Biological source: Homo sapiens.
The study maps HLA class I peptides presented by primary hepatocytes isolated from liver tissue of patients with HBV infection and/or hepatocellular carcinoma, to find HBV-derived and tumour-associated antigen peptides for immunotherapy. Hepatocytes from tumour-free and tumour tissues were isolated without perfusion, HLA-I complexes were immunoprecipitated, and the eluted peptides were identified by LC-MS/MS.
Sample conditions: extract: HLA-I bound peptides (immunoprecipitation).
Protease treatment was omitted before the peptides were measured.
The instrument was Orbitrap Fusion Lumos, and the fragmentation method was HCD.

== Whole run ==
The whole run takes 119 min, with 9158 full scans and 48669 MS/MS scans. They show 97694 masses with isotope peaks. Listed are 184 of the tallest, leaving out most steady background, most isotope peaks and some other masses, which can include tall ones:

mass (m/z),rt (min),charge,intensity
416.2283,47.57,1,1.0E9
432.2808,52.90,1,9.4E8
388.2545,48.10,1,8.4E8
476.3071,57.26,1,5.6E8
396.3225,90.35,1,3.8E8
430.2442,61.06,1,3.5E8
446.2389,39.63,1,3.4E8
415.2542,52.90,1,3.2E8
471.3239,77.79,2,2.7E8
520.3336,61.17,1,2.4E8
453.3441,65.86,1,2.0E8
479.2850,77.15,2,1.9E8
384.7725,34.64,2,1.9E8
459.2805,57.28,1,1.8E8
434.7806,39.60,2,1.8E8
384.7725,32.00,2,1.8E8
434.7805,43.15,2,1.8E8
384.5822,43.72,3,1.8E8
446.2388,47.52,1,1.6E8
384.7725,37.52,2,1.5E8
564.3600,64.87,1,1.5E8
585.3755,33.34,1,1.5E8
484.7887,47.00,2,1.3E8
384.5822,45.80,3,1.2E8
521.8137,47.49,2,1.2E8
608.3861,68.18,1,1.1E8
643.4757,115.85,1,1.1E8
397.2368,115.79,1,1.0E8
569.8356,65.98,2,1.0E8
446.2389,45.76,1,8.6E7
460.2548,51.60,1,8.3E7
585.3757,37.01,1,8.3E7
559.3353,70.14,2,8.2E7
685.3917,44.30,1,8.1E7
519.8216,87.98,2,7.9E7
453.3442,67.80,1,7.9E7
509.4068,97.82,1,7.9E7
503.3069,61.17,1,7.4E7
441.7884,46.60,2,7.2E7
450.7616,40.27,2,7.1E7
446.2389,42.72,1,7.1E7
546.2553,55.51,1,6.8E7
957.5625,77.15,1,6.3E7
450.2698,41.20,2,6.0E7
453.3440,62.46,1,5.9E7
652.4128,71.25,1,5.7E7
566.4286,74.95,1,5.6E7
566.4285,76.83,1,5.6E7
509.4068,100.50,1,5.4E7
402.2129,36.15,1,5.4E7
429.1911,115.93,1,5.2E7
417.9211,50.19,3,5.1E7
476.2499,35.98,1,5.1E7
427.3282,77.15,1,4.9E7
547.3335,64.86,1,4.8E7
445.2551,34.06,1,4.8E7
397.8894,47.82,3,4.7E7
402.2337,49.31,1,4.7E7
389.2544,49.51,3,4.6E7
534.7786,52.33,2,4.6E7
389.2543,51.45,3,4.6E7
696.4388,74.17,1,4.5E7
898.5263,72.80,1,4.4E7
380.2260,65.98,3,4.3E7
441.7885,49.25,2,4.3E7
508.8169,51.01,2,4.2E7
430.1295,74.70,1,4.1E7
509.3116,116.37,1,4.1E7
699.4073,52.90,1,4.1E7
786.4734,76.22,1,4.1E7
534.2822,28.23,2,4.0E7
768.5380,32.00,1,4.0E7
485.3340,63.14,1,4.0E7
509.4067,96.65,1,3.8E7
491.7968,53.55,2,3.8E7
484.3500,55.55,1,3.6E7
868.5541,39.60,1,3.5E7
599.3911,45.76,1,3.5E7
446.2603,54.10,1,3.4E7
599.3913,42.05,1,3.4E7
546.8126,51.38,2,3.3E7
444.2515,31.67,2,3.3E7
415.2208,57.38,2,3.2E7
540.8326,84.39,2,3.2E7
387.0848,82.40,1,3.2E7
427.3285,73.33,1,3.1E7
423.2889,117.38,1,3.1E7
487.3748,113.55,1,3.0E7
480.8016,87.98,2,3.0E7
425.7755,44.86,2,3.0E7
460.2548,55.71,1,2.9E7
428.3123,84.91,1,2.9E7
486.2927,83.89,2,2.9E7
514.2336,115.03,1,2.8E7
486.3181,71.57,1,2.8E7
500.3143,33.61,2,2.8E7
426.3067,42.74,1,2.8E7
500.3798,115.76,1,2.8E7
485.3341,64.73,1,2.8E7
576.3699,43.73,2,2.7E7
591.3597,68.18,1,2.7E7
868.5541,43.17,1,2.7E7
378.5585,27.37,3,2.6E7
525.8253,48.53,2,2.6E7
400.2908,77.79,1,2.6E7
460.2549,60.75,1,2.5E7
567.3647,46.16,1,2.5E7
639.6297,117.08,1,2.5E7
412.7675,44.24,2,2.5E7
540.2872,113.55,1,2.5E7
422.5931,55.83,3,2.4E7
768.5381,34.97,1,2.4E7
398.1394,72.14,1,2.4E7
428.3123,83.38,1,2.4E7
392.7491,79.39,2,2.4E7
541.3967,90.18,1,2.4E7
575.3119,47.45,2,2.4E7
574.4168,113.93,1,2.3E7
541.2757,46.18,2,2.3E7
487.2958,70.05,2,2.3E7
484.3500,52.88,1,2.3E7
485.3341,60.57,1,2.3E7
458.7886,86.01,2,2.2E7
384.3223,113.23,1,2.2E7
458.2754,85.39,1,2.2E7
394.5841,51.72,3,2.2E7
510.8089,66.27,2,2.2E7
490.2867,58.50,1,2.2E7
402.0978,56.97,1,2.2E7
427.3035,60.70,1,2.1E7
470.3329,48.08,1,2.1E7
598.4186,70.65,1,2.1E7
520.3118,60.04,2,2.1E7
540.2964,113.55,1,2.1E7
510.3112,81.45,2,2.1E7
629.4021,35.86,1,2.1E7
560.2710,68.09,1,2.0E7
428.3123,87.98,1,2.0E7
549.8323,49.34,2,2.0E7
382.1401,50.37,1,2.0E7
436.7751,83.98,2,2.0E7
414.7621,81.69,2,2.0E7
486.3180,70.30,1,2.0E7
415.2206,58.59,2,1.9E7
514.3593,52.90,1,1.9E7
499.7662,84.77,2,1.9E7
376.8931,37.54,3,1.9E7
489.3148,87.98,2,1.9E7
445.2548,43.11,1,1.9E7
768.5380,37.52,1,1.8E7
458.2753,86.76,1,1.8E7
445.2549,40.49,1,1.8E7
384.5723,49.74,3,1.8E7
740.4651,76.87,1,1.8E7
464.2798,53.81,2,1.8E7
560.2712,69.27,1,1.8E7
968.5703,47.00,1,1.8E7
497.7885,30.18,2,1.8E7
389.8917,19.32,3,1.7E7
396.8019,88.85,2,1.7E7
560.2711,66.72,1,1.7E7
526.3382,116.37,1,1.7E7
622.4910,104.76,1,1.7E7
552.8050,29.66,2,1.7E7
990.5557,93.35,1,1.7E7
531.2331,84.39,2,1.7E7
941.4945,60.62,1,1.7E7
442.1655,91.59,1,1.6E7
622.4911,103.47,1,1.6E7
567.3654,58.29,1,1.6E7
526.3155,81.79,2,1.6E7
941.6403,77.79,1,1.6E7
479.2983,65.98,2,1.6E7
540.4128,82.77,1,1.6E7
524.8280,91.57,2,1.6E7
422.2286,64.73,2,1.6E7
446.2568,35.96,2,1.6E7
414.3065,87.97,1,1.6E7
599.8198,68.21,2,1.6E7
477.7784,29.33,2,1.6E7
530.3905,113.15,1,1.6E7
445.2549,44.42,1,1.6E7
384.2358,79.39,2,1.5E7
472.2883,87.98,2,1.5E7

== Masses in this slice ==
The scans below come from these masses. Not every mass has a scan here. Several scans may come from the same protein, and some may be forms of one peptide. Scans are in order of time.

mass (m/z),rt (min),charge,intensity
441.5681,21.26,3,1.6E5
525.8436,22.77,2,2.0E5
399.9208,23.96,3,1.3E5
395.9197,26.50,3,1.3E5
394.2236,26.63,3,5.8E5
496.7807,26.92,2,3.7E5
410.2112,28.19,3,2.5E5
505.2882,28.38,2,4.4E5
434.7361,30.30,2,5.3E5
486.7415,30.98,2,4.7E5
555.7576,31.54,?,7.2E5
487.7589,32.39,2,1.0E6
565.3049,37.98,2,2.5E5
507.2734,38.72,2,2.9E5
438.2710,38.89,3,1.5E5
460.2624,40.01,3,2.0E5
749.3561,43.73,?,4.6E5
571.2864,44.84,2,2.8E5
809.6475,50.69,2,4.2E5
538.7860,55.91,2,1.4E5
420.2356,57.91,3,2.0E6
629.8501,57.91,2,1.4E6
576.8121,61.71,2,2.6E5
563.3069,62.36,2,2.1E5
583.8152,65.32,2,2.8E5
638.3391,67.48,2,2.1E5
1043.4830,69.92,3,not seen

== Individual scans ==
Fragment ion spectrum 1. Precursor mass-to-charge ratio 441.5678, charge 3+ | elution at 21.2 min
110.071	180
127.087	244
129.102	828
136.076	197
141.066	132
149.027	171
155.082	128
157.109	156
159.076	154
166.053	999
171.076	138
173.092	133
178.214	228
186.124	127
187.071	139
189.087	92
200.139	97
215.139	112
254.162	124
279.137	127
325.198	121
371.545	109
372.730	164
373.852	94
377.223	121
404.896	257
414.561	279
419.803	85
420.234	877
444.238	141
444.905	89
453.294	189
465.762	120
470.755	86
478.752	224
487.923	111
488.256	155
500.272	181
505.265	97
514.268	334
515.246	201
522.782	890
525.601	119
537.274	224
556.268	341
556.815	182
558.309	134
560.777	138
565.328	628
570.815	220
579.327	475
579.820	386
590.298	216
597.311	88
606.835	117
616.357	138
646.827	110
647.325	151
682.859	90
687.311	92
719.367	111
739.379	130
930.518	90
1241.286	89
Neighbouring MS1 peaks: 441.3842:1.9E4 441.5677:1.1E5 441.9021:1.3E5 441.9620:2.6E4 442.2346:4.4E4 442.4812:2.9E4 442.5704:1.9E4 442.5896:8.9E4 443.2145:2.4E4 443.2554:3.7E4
Plausible peptides:
1) RPAKYKDANIM[+15.9949]: 0.99
From: Adenomatous polyposis coli protein (APC, P25054)
Annotation:
136.08 imm. Y
166.05 y1
215.14 y2-64
254.16 b2
279.14 y2
325.20 b3
372.73 b6^2+
420.23 precursor-64^3+
453.29 b4
465.76 b8^2+
514.27 b9-17^2+
515.25 y5-64
522.78 b9^2+
570.82 b10-17^2+
579.33 b10^2+
616.36 b5
930.52 b8

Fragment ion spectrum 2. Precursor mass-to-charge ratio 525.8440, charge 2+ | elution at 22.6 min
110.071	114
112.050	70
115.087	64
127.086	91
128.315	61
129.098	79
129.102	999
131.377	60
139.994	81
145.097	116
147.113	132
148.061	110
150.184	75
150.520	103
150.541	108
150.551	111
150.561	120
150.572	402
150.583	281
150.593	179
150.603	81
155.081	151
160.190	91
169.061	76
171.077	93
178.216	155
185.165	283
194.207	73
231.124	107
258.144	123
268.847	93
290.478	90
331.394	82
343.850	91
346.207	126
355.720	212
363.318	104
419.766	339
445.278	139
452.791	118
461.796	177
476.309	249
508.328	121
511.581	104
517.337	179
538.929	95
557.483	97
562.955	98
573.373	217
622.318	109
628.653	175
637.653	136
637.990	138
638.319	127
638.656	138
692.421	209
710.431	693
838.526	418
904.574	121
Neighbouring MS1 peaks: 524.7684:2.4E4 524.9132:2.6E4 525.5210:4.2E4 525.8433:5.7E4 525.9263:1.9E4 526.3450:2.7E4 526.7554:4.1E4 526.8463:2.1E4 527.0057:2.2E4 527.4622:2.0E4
Plausible peptides:
1) VLKHKVAQK: 0.99
From: Translocon-associated protein subunit gamma (SSR3, Q9UNL2)
Annotation:
110.07 imm. H
129.10 y1-18
147.11 y1
185.17 a2
258.14 y2-17
346.21 y3
355.72 y6^2+
419.77 y7^2+
445.28 y4
452.79 b8^2+
476.31 y8^2+
573.37 y5
710.43 y6
838.53 y7
904.57 b8

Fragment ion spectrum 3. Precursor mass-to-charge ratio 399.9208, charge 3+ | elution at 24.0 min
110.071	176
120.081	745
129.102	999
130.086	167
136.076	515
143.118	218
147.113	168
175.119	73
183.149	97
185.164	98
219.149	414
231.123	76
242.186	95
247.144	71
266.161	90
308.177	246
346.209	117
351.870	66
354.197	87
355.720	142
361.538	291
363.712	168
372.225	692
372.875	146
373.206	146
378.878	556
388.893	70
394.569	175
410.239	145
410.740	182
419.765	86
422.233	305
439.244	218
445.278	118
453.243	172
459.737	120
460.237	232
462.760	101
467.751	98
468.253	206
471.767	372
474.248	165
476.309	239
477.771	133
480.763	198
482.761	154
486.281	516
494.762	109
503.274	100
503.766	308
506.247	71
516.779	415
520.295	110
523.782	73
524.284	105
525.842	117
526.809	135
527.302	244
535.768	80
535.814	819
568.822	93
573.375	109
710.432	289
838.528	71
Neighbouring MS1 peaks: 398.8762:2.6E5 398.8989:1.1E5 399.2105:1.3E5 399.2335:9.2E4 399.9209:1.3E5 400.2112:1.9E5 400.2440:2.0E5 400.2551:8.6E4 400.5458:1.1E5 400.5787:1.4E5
Compared with scan 2, this peptide measures about 147.07 Da heavier. Recurring here: scan 2's y3, y4, y5, y6, y6^2+, y7, y7^2+ and y8^2+.
Plausible peptides:
1) FVLKHKVAQK: 0.99
From: Translocon-associated protein subunit gamma (SSR3, Q9UNL2)
Annotation:
110.07 imm. H
120.08 imm. F
129.10 y1-18
130.09 y1-17
147.11 y1
219.15 a2
247.14 b2
346.21 y3
355.72 y6^2+
419.77 y7^2+
445.28 y4
476.31 y8^2+
525.84 y9^2+
573.38 y5
710.43 y6
838.53 y7

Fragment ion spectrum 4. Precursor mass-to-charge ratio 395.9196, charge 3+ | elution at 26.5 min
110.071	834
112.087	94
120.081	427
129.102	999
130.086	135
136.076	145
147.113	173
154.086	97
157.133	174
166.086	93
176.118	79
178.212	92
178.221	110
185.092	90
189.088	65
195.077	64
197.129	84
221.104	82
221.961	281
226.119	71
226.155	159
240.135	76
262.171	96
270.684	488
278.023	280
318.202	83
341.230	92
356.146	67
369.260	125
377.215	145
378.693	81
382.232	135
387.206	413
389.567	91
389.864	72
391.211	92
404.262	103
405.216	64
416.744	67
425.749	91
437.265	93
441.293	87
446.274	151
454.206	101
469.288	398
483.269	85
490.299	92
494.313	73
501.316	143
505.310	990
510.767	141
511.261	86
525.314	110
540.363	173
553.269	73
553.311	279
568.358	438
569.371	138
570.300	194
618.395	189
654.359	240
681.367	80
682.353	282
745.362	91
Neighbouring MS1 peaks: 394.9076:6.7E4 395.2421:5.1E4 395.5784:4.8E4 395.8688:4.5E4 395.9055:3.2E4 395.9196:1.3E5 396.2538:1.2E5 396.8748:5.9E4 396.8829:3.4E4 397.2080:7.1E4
Plausible peptides:
1) AIRQVITTRK: 0.99
From: Prostate tumor-overexpressed gene 1 protein (PTOV1, Q86YD1)
Annotation:
112.09 imm. R-17
129.10 y1-18
130.09 y1-17
147.11 y1
157.13 a2
341.23 b3
404.26 y3
441.29 a4
469.29 b4
501.32 y8^2+
505.31 y4
540.36 a5
568.36 b5
618.40 y5

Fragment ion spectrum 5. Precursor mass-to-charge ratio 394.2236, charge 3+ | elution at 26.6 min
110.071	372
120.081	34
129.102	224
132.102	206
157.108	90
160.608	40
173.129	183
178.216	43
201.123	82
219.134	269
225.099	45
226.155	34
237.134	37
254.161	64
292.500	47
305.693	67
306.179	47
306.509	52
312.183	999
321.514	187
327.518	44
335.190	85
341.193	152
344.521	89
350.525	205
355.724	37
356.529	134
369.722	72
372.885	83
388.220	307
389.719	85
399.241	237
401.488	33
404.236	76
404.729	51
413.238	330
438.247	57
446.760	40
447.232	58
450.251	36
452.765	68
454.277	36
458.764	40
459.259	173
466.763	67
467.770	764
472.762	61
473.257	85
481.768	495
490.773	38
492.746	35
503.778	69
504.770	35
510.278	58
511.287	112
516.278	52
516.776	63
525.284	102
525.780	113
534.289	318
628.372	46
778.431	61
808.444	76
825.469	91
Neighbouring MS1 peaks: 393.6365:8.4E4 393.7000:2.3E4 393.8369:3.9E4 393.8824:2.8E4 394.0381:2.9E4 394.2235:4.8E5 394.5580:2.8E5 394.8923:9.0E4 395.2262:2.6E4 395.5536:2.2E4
Plausible peptides:
1) RPSLRQSHSL: 0.99
From: Rho GTPase-activating protein 31 (ARHGAP31, Q2M1Z3)
Annotation:
110.07 imm. H
132.10 y1
201.12 y2-18
219.13 y2
237.13 b2-17
254.16 b2
305.69 b5^2+
341.19 b3
369.72 b6^2+
388.22 precursor-18^3+
404.24 b7-18^2+
404.73 b7-17^2+
413.24 b7^2+
454.28 b4
472.76 b8-18^2+
473.26 b8-17^2+
481.77 b8^2+
503.78 y9-18^2+
516.28 b9-18^2+
516.78 b9-17^2+
525.28 b9^2+
808.44 b7-17
825.47 b7

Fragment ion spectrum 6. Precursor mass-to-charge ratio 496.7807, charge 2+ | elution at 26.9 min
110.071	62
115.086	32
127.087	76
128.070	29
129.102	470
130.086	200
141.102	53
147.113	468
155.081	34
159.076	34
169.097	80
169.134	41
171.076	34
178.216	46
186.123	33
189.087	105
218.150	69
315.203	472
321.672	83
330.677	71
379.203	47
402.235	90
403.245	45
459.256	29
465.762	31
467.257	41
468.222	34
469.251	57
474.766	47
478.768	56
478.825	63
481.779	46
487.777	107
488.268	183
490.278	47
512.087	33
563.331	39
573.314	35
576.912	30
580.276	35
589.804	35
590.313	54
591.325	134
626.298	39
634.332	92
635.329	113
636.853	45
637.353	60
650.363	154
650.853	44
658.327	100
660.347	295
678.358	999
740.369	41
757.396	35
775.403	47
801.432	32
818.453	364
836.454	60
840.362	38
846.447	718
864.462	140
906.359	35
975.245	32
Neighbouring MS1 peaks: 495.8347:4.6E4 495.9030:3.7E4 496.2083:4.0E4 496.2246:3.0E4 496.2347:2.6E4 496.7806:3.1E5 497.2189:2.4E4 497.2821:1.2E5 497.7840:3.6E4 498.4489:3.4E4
Plausible peptides:
1) RVFSTSPAK: 0.99
From: Calcium and integrin-binding protein 1 (CIB1, Q99828)
Annotation:
129.10 y1-18
130.09 y1-17
141.10 internal PA-28
147.11 y1
169.10 internal PA
171.08 internal ST-18
189.09 internal ST
218.15 y2
315.20 y3
330.68 b6-18^2+
379.20 b7-18^2+
402.24 y4
403.25 b3
487.78 precursor-18^2+
488.27 precursor-17^2+
490.28 b4
563.33 a5
573.31 b5-18
590.31 y6
591.33 b5
650.36 a6
660.35 b6-18
678.36 b6
757.40 b7-18
775.40 b7
818.45 a8
836.45 y8
846.45 b8

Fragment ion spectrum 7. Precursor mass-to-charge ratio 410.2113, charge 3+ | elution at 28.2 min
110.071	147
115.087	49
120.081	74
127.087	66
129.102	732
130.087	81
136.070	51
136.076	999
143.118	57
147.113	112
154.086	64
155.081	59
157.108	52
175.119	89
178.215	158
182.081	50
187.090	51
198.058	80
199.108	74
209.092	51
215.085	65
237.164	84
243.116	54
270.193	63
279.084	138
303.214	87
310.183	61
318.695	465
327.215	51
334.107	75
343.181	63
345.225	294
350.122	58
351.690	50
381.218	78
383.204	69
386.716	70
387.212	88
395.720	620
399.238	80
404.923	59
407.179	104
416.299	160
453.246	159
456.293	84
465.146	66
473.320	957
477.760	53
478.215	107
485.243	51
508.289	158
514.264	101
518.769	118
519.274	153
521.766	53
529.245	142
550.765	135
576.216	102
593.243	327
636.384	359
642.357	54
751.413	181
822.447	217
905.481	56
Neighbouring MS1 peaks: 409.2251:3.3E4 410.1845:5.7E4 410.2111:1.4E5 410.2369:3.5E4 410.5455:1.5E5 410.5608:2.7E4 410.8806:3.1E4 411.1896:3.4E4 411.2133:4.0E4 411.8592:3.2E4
Plausible peptides:
1) KMM[+15.9949]ADYGIRK: 0.98
From: Ubiquitin D (UBD, O15205)
Annotation:
129.10 y1-18
130.09 y1-17
136.08 imm. Y
147.11 y1
237.16 y4^2+
243.12 b2-17
270.19 internal IR
279.08 internal MM[+15.9949]
303.21 y2
310.18 y5-17^2+
318.70 y5^2+
327.22 internal GIR
334.11 internal M[+15.9949]AD
343.18 b3-64
350.12 internal MM[+15.9949]A
407.18 b3
416.30 y3
453.25 y8-64^2+
456.29 y4-17
465.15 internal MM[+15.9949]AD
473.32 y4
478.22 b4
485.24 y8^2+
518.77 y9-64^2+
519.27 y9-64^2+ isotope
529.25 b5-64
550.77 y9^2+
576.22 b5-17
593.24 b5
636.38 y5
751.41 y6
822.45 y7
905.48 y8-64

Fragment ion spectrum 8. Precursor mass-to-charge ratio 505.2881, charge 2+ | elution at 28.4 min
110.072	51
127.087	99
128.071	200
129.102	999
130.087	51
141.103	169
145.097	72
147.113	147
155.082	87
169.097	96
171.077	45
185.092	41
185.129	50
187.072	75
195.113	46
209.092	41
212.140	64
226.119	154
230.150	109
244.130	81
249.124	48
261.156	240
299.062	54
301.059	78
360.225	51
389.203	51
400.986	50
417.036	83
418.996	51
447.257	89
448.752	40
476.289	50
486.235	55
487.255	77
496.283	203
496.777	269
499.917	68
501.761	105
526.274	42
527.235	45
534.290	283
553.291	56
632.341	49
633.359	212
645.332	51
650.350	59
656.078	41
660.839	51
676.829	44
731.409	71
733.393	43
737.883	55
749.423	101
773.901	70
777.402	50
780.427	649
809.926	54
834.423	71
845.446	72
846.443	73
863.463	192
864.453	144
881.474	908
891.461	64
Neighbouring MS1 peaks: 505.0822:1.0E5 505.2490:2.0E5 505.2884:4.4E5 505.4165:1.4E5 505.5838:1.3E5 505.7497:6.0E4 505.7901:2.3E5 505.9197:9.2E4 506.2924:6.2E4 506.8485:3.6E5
Plausible peptides:
1) KTFVSSVNK: 0.99
From: Flavin-containing monooxygenase 3 (FMO3, P31513)
Annotation:
129.10 y1-18
130.09 y1-17
147.11 y1
212.14 b2-18
230.15 b2
244.13 y2-17
249.12 internal TF
261.16 y2
360.23 y3
447.26 y4
476.29 b4
496.28 precursor-18^2+
496.78 precursor-17^2+
534.29 y5
632.34 b6-18
633.36 y6
650.35 b6
731.41 b7-18
749.42 b7
780.43 y7
845.45 b8-18
846.44 b8-17
863.46 b8
864.45 y8-17
881.47 y8

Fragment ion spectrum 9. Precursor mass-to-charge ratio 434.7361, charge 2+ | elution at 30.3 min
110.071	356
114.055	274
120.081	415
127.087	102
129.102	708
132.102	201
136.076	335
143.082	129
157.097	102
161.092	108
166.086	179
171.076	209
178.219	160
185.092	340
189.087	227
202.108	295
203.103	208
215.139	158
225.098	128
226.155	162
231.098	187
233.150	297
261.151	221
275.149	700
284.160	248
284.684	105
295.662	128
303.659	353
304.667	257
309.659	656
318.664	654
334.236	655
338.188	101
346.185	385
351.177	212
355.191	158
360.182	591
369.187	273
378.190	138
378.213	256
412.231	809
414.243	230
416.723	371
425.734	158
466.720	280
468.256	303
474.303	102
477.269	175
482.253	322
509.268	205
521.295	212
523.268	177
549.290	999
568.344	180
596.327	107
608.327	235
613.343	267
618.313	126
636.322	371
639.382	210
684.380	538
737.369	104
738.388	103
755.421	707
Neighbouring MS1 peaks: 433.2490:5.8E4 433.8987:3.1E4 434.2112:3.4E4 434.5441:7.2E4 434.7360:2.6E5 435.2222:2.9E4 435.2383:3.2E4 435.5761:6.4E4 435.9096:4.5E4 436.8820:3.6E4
Plausible peptides:
1) [+42.0106]-AAARHSTL: 0.99
From: Spermine synthase (SMS, P52788)
Annotation:
110.07 imm. H
114.06 b1
132.10 y1
143.08 internal AA
157.10 a2
161.09 internal ST-28
171.08 internal ST-18
185.09 b2
189.09 internal ST
215.14 y2-18
225.10 internal HS
233.15 y2
275.15 b5^2+
309.66 b6-18^2+
318.66 b6^2+
360.18 b7-18^2+
369.19 b7^2+
378.21 y7^2+
412.23 b4
425.73 precursor-18^2+
521.30 a5
549.29 b5
608.33 a6
613.34 y5
618.31 b6-18
636.32 b6
684.38 y6
737.37 b7
738.39 y7-17
755.42 y7

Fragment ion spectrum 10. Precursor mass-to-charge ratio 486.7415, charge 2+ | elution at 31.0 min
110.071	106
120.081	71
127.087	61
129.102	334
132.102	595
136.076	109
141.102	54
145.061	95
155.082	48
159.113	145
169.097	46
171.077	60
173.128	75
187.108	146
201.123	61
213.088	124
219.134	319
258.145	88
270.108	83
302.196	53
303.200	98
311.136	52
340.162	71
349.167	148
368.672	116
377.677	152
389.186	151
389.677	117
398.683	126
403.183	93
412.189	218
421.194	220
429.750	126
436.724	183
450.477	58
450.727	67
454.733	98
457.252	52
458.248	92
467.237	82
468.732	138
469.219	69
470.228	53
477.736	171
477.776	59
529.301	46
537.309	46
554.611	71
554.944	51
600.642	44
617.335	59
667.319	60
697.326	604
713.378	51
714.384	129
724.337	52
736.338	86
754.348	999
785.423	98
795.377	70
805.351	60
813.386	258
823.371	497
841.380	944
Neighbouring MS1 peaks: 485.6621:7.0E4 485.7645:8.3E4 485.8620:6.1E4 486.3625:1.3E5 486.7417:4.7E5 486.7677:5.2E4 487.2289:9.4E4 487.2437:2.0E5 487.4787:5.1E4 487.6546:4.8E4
Plausible peptides:
1) SPRGSPDGSL: 0.75
From: Proline-, glutamic acid- and leucine-rich protein 1 (PELP1, Q8IZL8), if the peptide is right
Annotation:
132.10 y1
145.06 internal GS
201.12 y2-18
213.09 internal PD
219.13 y2
258.15 y3-18
270.11 internal PDG
340.16 b7-18^2+
349.17 b7^2+
368.67 b8-18^2+
377.68 b8^2+
412.19 b9-18^2+
421.19 b9^2+
467.24 b5-18
470.23 y5-18
477.74 precursor-18^2+
697.33 b7
736.34 b8-18
754.35 b8
813.39 a9
823.37 b9-18
841.38 b9

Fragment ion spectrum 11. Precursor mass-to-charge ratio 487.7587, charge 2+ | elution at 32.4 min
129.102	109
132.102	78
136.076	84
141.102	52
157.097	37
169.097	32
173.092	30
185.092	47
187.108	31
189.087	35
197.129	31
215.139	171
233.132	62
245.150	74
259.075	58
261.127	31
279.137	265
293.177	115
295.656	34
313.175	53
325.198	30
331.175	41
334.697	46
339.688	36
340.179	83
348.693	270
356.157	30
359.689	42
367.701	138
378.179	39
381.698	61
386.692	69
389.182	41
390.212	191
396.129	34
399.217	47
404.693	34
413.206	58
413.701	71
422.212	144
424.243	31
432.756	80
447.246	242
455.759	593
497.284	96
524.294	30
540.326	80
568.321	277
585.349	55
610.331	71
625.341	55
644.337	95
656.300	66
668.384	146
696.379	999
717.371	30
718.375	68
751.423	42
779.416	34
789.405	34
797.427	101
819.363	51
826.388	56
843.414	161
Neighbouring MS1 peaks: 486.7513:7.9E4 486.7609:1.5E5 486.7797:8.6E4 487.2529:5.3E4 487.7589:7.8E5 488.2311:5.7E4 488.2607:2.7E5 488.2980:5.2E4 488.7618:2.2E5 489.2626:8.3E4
Plausible peptides:
1) APRATAQM[+15.9949]L: 0.99
From: Lipopolysaccharide-binding protein (LBP, P18428)
Annotation:
132.10 y1
141.10 a2
169.10 b2
173.09 internal AT
215.14 y2-64
261.13 y2-18
279.14 y2
325.20 b3
339.69 b7-18^2+
340.18 b7-17^2+
348.69 b7^2+
389.18 y3-18
413.21 b8-18^2+
413.70 b8-17^2+
422.21 b8^2+
455.76 precursor-64^2+
497.28 b5
540.33 a6
568.32 b6
625.34 internal PRATAQ
668.38 a7
696.38 b7
779.42 b8-64
826.39 b8-17
843.41 b8

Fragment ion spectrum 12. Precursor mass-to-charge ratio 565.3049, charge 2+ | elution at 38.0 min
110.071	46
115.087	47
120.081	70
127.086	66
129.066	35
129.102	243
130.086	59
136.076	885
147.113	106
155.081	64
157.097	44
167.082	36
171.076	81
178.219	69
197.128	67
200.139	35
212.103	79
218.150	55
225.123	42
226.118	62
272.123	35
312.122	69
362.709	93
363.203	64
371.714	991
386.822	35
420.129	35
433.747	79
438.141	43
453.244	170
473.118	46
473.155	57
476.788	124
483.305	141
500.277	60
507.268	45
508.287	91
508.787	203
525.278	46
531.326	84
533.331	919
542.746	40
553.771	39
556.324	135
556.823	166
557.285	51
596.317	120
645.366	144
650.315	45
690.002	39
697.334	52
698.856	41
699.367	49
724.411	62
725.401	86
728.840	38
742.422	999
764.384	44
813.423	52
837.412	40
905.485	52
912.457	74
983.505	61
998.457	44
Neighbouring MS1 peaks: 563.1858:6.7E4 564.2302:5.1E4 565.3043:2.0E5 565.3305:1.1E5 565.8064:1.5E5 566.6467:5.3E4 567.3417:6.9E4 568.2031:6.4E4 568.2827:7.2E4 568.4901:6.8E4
Plausible peptides:
1) [-17.0265]-QLYPNNKAAK: 0.99
From: Peptidyl-prolyl cis-trans isomerase FKBP4 (FKBP4, Q02790)
Annotation:
129.10 y1-18
130.09 y1-17
136.08 imm. Y
147.11 y1
197.13 a2
200.14 y2-18
212.10 internal PN
218.15 y2
225.12 b2
363.20 y7-17^2+
371.71 y7^2+
453.24 y8^2+
525.28 internal PNNKA
531.33 y5
596.32 internal PNNKAA
645.37 y6
725.40 y7-17
742.42 y7
905.49 y8
912.46 b8

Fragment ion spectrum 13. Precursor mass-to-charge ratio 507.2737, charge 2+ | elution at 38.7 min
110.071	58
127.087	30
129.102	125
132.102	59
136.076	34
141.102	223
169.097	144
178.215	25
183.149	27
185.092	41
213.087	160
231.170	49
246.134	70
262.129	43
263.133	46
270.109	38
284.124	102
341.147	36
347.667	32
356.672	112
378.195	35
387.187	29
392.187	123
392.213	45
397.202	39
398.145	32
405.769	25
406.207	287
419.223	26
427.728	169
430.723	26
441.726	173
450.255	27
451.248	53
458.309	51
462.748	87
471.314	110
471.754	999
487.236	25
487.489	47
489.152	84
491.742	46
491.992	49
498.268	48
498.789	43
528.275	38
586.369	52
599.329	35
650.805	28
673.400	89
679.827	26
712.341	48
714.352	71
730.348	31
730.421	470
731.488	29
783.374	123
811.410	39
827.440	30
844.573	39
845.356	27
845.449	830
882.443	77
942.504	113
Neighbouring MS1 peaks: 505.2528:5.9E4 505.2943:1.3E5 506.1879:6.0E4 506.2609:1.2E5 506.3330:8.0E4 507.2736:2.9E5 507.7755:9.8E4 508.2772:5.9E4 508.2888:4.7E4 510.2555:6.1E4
Plausible peptides:
1) APDGSQRAVL: 0.99
From: DNA-directed RNA polymerase I subunit RPA49 (POLR1E, Q9GZS1)
Annotation:
132.10 y1
141.10 a2
169.10 b2
185.09 internal PD-28
213.09 internal PD
231.17 y2
270.11 internal PDG
284.12 b3
341.15 b4
347.67 b7-18^2+
356.67 b7^2+
392.19 b8^2+
441.73 b9^2+
458.31 y4
462.75 y9-18^2+
471.75 y9^2+
498.27 precursor-18^2+
586.37 y5
673.40 y6
712.34 b7
730.42 y7
783.37 b8
827.44 y8-18
845.45 y8
882.44 b9
942.50 y9

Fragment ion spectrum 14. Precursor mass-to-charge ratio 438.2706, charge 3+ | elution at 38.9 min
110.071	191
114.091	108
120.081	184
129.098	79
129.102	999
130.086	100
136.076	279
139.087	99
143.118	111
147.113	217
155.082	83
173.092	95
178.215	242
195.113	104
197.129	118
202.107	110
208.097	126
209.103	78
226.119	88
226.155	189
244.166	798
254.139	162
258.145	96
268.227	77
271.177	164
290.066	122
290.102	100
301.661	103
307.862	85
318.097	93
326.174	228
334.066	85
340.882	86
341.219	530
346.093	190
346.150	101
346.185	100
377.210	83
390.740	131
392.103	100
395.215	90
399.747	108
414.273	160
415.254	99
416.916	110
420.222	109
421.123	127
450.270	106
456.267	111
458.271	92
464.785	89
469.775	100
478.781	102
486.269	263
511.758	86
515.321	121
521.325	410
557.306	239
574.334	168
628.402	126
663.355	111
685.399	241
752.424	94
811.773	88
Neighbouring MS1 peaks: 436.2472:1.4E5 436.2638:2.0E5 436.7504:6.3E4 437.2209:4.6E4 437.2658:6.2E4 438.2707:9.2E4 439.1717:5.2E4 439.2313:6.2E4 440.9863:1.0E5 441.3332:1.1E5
Plausible peptides:
1) RISEAKLTGIPK: 0.99
From: Biglycan (BGN, P21810)
Annotation:
129.10 y1-18
130.09 y1-17
147.11 y1
226.16 y2-18
244.17 y2
390.74 b7-18^2+
399.75 b7^2+
414.27 y4
450.27 b8^2+
458.27 a4
469.78 b9-18^2+
478.78 b9^2+
486.27 b4
515.32 y5
557.31 b5
628.40 y6
685.40 b6

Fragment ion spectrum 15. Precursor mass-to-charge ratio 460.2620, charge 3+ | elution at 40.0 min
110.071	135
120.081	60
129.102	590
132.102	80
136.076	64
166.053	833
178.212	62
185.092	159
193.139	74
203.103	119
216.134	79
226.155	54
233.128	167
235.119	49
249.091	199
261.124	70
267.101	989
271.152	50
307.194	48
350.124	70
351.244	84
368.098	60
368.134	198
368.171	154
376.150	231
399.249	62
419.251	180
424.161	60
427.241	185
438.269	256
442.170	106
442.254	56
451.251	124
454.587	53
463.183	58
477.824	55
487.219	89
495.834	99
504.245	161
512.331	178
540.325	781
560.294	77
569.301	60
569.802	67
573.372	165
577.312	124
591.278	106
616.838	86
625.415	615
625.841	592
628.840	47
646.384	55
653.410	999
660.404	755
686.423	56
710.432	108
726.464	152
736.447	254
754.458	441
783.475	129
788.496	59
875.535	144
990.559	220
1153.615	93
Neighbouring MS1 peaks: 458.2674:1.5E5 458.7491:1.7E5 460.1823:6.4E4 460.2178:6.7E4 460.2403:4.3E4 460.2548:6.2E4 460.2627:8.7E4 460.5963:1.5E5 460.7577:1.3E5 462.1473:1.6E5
Plausible peptides:
1) KPYDSKSLRTAL: 0.99
From: Epithelial cell adhesion molecule (EPCAM, P16422)
Annotation:
132.10 y1
136.08 imm. Y
226.16 b2
376.15 internal PYD
438.27 y8^2+
454.59 precursor-17^3+
463.18 internal PYDS
487.22 b4-17
504.25 b4
573.37 y5
577.31 y10^2+
591.28 b5
616.84 y11-18^2+
625.84 y11^2+
660.40 y6
788.50 y7
875.54 y8
990.56 y9
1153.62 y10

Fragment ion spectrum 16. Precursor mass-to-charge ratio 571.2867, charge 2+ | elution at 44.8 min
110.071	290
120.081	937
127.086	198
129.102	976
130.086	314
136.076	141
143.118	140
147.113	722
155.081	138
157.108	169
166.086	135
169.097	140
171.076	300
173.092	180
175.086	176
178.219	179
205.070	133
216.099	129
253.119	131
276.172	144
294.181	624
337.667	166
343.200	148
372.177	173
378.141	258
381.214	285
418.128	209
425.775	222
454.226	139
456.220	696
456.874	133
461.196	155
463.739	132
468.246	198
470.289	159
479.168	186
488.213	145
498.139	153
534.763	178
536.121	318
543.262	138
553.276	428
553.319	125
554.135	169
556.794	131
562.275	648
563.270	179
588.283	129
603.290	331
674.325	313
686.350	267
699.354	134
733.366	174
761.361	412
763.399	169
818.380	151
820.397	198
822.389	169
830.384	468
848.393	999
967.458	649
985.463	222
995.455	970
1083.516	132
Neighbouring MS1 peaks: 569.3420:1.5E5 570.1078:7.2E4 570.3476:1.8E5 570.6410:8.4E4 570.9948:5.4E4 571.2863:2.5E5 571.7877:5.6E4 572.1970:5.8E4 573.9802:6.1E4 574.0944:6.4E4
Plausible peptides:
1) RSPDFASSFK: 0.99
From: Calcium and integrin-binding protein 1 (CIB1, Q99828)
Annotation:
120.08 imm. F
129.10 y1-18
130.09 y1-17
147.11 y1
276.17 y2-18
294.18 y2
337.67 b6^2+
372.18 b7-18^2+
381.21 y3
456.22 b4
468.25 y4
562.28 precursor-18^2+
603.29 b5
674.33 b6
686.35 y6
733.37 a7
761.36 b7
820.40 a8
830.38 b8-18
848.39 b8
967.46 y9-18
985.46 y9
995.46 b9

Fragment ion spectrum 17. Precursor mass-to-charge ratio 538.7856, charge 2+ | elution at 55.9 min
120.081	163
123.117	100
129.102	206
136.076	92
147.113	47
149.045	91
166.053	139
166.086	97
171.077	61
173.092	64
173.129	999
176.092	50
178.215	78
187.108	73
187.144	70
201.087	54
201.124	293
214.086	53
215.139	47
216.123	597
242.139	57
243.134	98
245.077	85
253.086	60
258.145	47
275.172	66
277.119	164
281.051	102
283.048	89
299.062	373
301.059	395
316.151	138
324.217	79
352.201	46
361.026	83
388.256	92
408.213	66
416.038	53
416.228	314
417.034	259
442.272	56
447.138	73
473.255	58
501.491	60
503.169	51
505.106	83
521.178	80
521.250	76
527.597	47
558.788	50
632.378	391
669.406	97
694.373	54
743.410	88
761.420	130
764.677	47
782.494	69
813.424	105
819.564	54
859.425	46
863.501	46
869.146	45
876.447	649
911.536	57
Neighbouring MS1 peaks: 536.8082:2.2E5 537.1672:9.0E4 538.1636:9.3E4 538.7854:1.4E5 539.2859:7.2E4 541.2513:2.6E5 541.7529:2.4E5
Plausible peptides:
1) SLDEPFIQK: 0.99
From: Adenomatous polyposis coli protein (APC, P25054)
Annotation:
120.08 imm. F
129.10 y1-18
147.11 y1
173.13 a2
201.12 b2
258.15 y2-17
275.17 y2
316.15 b3
388.26 y3
632.38 y5
743.41 y6-18
761.42 y6
859.43 y7-17
876.45 y7

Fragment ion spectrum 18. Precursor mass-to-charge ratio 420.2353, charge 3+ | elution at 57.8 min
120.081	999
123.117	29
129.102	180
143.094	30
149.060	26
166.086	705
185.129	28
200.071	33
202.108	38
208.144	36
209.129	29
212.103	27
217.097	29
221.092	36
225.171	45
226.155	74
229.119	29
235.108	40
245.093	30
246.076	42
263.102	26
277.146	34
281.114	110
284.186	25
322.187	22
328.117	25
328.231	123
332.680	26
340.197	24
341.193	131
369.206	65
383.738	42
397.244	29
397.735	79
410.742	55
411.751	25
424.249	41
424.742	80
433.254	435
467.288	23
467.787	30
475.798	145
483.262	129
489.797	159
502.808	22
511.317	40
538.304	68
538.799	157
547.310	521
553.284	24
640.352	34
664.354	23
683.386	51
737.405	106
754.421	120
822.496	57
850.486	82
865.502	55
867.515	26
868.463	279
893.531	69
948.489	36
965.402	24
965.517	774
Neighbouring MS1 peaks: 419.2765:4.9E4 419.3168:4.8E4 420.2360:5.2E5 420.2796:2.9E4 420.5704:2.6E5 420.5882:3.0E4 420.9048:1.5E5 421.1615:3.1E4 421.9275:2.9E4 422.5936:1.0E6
Plausible peptides:
1) KPNANRIALDF: 0.99
From: Galectin-3 (LGALS3, P17931)
Annotation:
120.08 imm. F
166.09 y1
185.13 internal IA
208.14 b2-18
209.13 b2-17
212.10 internal PN
226.16 b2
229.12 internal LD
263.10 y2-18
281.11 y2
322.19 b3-18
332.68 b6-17^2+
340.20 b3
341.19 b6^2+
397.74 b7^2+
424.25 b8-18^2+
433.25 b8^2+
489.80 b9^2+
538.30 b10-18^2+
538.80 b10-17^2+
547.31 b10^2+
553.28 internal PNANR
664.35 b6-17
865.50 b8

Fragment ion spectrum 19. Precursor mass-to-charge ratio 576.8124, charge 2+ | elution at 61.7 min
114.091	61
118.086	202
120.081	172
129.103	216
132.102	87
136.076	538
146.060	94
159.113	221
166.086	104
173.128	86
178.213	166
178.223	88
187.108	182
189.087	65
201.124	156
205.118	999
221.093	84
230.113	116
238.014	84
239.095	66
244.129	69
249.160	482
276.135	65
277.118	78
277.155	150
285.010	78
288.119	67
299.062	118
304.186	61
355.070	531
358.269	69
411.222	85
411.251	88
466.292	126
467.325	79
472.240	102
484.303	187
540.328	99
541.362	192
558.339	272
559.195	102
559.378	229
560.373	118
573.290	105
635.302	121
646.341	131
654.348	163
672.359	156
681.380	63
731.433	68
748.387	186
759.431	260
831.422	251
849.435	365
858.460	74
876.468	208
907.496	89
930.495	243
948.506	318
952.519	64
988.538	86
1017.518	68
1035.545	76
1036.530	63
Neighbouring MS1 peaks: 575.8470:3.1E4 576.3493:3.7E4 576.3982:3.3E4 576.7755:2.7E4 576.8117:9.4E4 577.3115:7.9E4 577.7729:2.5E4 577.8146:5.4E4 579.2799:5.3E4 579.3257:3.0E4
Plausible peptides:
1) KVDELSLYSV: 0.85
From: MICOS complex subunit MIC26 (APOO, Q9BUR5)
Annotation:
118.09 y1
136.08 imm. Y
187.11 y2-18
205.12 y2
472.24 b4
654.35 b6-18
672.36 b6
681.38 y6
930.50 b8-18
948.51 b8
1017.52 b9-18
1035.55 b9

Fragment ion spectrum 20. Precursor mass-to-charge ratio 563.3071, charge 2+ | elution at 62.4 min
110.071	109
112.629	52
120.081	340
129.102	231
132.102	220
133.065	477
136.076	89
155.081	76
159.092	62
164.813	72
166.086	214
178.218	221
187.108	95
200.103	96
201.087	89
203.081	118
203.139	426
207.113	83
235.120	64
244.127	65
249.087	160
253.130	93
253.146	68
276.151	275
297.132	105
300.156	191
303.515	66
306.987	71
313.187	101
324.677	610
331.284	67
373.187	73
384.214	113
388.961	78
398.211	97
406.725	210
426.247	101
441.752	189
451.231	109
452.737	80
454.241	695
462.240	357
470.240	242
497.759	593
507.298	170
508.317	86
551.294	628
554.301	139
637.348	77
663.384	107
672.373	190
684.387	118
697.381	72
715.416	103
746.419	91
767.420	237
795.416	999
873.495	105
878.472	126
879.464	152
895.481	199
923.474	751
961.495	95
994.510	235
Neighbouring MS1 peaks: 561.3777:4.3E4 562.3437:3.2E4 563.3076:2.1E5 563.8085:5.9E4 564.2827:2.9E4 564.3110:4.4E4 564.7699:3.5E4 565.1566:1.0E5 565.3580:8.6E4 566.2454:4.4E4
Plausible peptides:
1) RPAEPPFQAL: 0.99
From: Uncharacterized protein C2orf72 (C2orf72, A6NCS6)
Annotation:
120.08 imm. F
132.10 y1
200.10 internal QA
201.09 internal AE
203.14 y2
276.15 b5^2+
313.19 y3-18
324.68 b6^2+
373.19 internal PFQ
398.21 b7^2+
426.25 a4
454.24 b4
462.24 b8^2+
470.24 internal PPFQ
497.76 b9^2+
551.29 b5
554.30 precursor-18^2+
672.37 y6
767.42 a7
795.42 b7
895.48 a8
923.47 b8
994.51 b9

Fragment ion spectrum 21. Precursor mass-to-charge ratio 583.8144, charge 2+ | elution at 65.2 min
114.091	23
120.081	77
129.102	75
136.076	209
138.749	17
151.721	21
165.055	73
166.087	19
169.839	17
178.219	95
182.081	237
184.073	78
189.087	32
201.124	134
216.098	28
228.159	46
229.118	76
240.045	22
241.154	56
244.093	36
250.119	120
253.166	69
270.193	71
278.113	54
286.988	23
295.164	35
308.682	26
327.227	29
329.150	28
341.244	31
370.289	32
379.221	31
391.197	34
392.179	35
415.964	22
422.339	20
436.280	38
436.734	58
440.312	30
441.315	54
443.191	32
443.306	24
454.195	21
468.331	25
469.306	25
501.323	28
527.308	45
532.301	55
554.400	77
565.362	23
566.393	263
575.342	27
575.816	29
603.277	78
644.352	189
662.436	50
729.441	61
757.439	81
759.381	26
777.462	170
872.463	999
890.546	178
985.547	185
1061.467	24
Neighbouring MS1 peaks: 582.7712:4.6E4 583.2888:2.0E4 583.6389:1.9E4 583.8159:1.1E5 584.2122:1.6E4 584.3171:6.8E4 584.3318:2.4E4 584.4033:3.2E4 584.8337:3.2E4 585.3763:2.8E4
Plausible peptides:
1) IDYPNRLLY: 0.90
2) IRPNYIDIY: 0.05
Another sequence also explains some of the peaks.
From: Low-density lipoprotein receptor-related protein 2 (LRP2, P98164)
Annotation, assuming the first:
136.08 imm. Y
182.08 y1
201.12 a2
229.12 b2
270.19 internal RL
295.16 y2
392.18 b3
436.73 b7^2+
603.28 b5
759.38 b6
872.46 b7
985.55 b8

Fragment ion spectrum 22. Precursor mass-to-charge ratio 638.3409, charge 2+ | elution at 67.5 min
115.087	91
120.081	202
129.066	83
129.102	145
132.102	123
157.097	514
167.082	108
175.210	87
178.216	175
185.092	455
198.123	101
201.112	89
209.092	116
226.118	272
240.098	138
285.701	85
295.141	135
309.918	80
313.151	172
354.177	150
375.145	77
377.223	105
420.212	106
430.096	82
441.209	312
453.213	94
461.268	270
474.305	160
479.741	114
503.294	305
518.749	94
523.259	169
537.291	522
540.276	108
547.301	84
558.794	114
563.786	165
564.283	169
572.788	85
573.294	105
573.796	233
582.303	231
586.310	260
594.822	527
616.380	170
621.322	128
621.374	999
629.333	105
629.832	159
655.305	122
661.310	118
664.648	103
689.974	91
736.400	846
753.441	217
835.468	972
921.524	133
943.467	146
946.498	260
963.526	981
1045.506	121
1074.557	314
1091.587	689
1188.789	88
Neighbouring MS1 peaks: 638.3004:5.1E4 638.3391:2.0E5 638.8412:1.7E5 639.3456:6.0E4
Plausible peptides:
1) SPQQVDFRSVL: 0.99
From: Myosin light chain kinase, smooth muscle (MYLK, Q15746)
Annotation:
120.08 imm. F
132.10 y1
157.10 a2
167.08 b2-18
185.09 b2
198.12 internal PQ-28
226.12 internal PQ
295.14 b3-18
313.15 b3
354.18 internal PQQ
441.21 b4
474.31 y4
479.74 b8^2+
523.26 b9^2+
537.29 y9-18^2+
540.28 b5
563.79 b10-18^2+
564.28 b10-17^2+
572.79 b10^2+
573.29 b10^2+ isotope
586.31 y10-17^2+
594.82 y10^2+
621.37 y5
629.33 precursor-18^2+
629.83 precursor-18^2+ isotope
655.31 b6
736.40 y6
835.47 y7
946.50 y8-17
963.53 y8
1045.51 b9
1074.56 y9-17
1091.59 y9

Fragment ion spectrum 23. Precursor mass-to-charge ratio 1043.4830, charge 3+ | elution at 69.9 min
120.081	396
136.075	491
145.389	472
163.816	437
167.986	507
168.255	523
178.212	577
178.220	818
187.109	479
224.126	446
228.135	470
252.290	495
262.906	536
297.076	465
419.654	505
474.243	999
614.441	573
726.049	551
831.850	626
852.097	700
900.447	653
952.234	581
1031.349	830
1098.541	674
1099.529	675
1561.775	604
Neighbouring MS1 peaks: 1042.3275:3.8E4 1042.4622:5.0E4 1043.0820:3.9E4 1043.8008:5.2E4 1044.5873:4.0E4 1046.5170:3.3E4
Plausible peptides: not identified

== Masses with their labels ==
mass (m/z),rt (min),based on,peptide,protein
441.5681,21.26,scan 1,RPAKYKDANIM[+15.9949],APC
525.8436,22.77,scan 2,VLKHKVAQK,SSR3
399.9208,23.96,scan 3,FVLKHKVAQK,SSR3
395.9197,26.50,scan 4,AIRQVITTRK,PTOV1
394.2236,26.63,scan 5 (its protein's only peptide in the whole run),RPSLRQSHSL,ARHGAP31 (rests on one peptide)
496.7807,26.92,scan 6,RVFSTSPAK,CIB1
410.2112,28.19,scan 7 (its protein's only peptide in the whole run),KMM[+15.9949]ADYGIRK,UBD (rests on one peptide)
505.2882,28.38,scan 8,KTFVSSVNK,FMO3
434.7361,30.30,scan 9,[+42.0106]-AAARHSTL,SMS
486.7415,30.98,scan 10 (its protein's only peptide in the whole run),SPRGSPDGSL (uncertain),"PELP1, if the peptide is right (rests on one peptide)"
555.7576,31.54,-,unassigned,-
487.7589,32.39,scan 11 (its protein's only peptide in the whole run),APRATAQM[+15.9949]L,LBP (rests on one peptide)
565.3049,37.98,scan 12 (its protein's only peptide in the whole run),[-17.0265]-QLYPNNKAAK,FKBP4 (rests on one peptide)
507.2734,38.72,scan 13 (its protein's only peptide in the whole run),APDGSQRAVL,POLR1E (rests on one peptide)
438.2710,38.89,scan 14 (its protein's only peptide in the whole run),RISEAKLTGIPK,BGN (rests on one peptide)
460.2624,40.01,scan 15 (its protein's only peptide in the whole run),KPYDSKSLRTAL,EPCAM (rests on one peptide)
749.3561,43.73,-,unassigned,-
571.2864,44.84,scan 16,RSPDFASSFK,CIB1
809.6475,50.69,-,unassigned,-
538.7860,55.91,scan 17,SLDEPFIQK,APC
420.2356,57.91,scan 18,KPNANRIALDF,LGALS3
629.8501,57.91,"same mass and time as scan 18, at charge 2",KPNANRIALDF,LGALS3
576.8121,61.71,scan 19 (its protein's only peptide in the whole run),KVDELSLYSV,APOO (rests on one peptide)
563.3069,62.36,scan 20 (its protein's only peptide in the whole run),RPAEPPFQAL,C2orf72 (rests on one peptide)
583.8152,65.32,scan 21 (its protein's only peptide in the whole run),IDYPNRLLY,LRP2 (rests on one peptide)
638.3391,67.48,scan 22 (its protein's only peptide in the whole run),SPQQVDFRSVL,MYLK (rests on one peptide)
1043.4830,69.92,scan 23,unassigned,-

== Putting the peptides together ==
- Scans 1 and 17: 2 peptides of Adenomatous polyposis coli protein (APC, P25054). These scans cover residues 733-743 and 1510-1518 of its 2843 residues.
- Scans 2 and 3: 2 peptides of Translocon-associated protein subunit gamma (SSR3, Q9UNL2). These scans cover residues 82-91 of its 185 residues.
- Scans 6 and 16: 2 peptides of Calcium and integrin-binding protein 1 (CIB1, Q99828). These scans cover residues 75-83 and 179-188 of its 191 residues.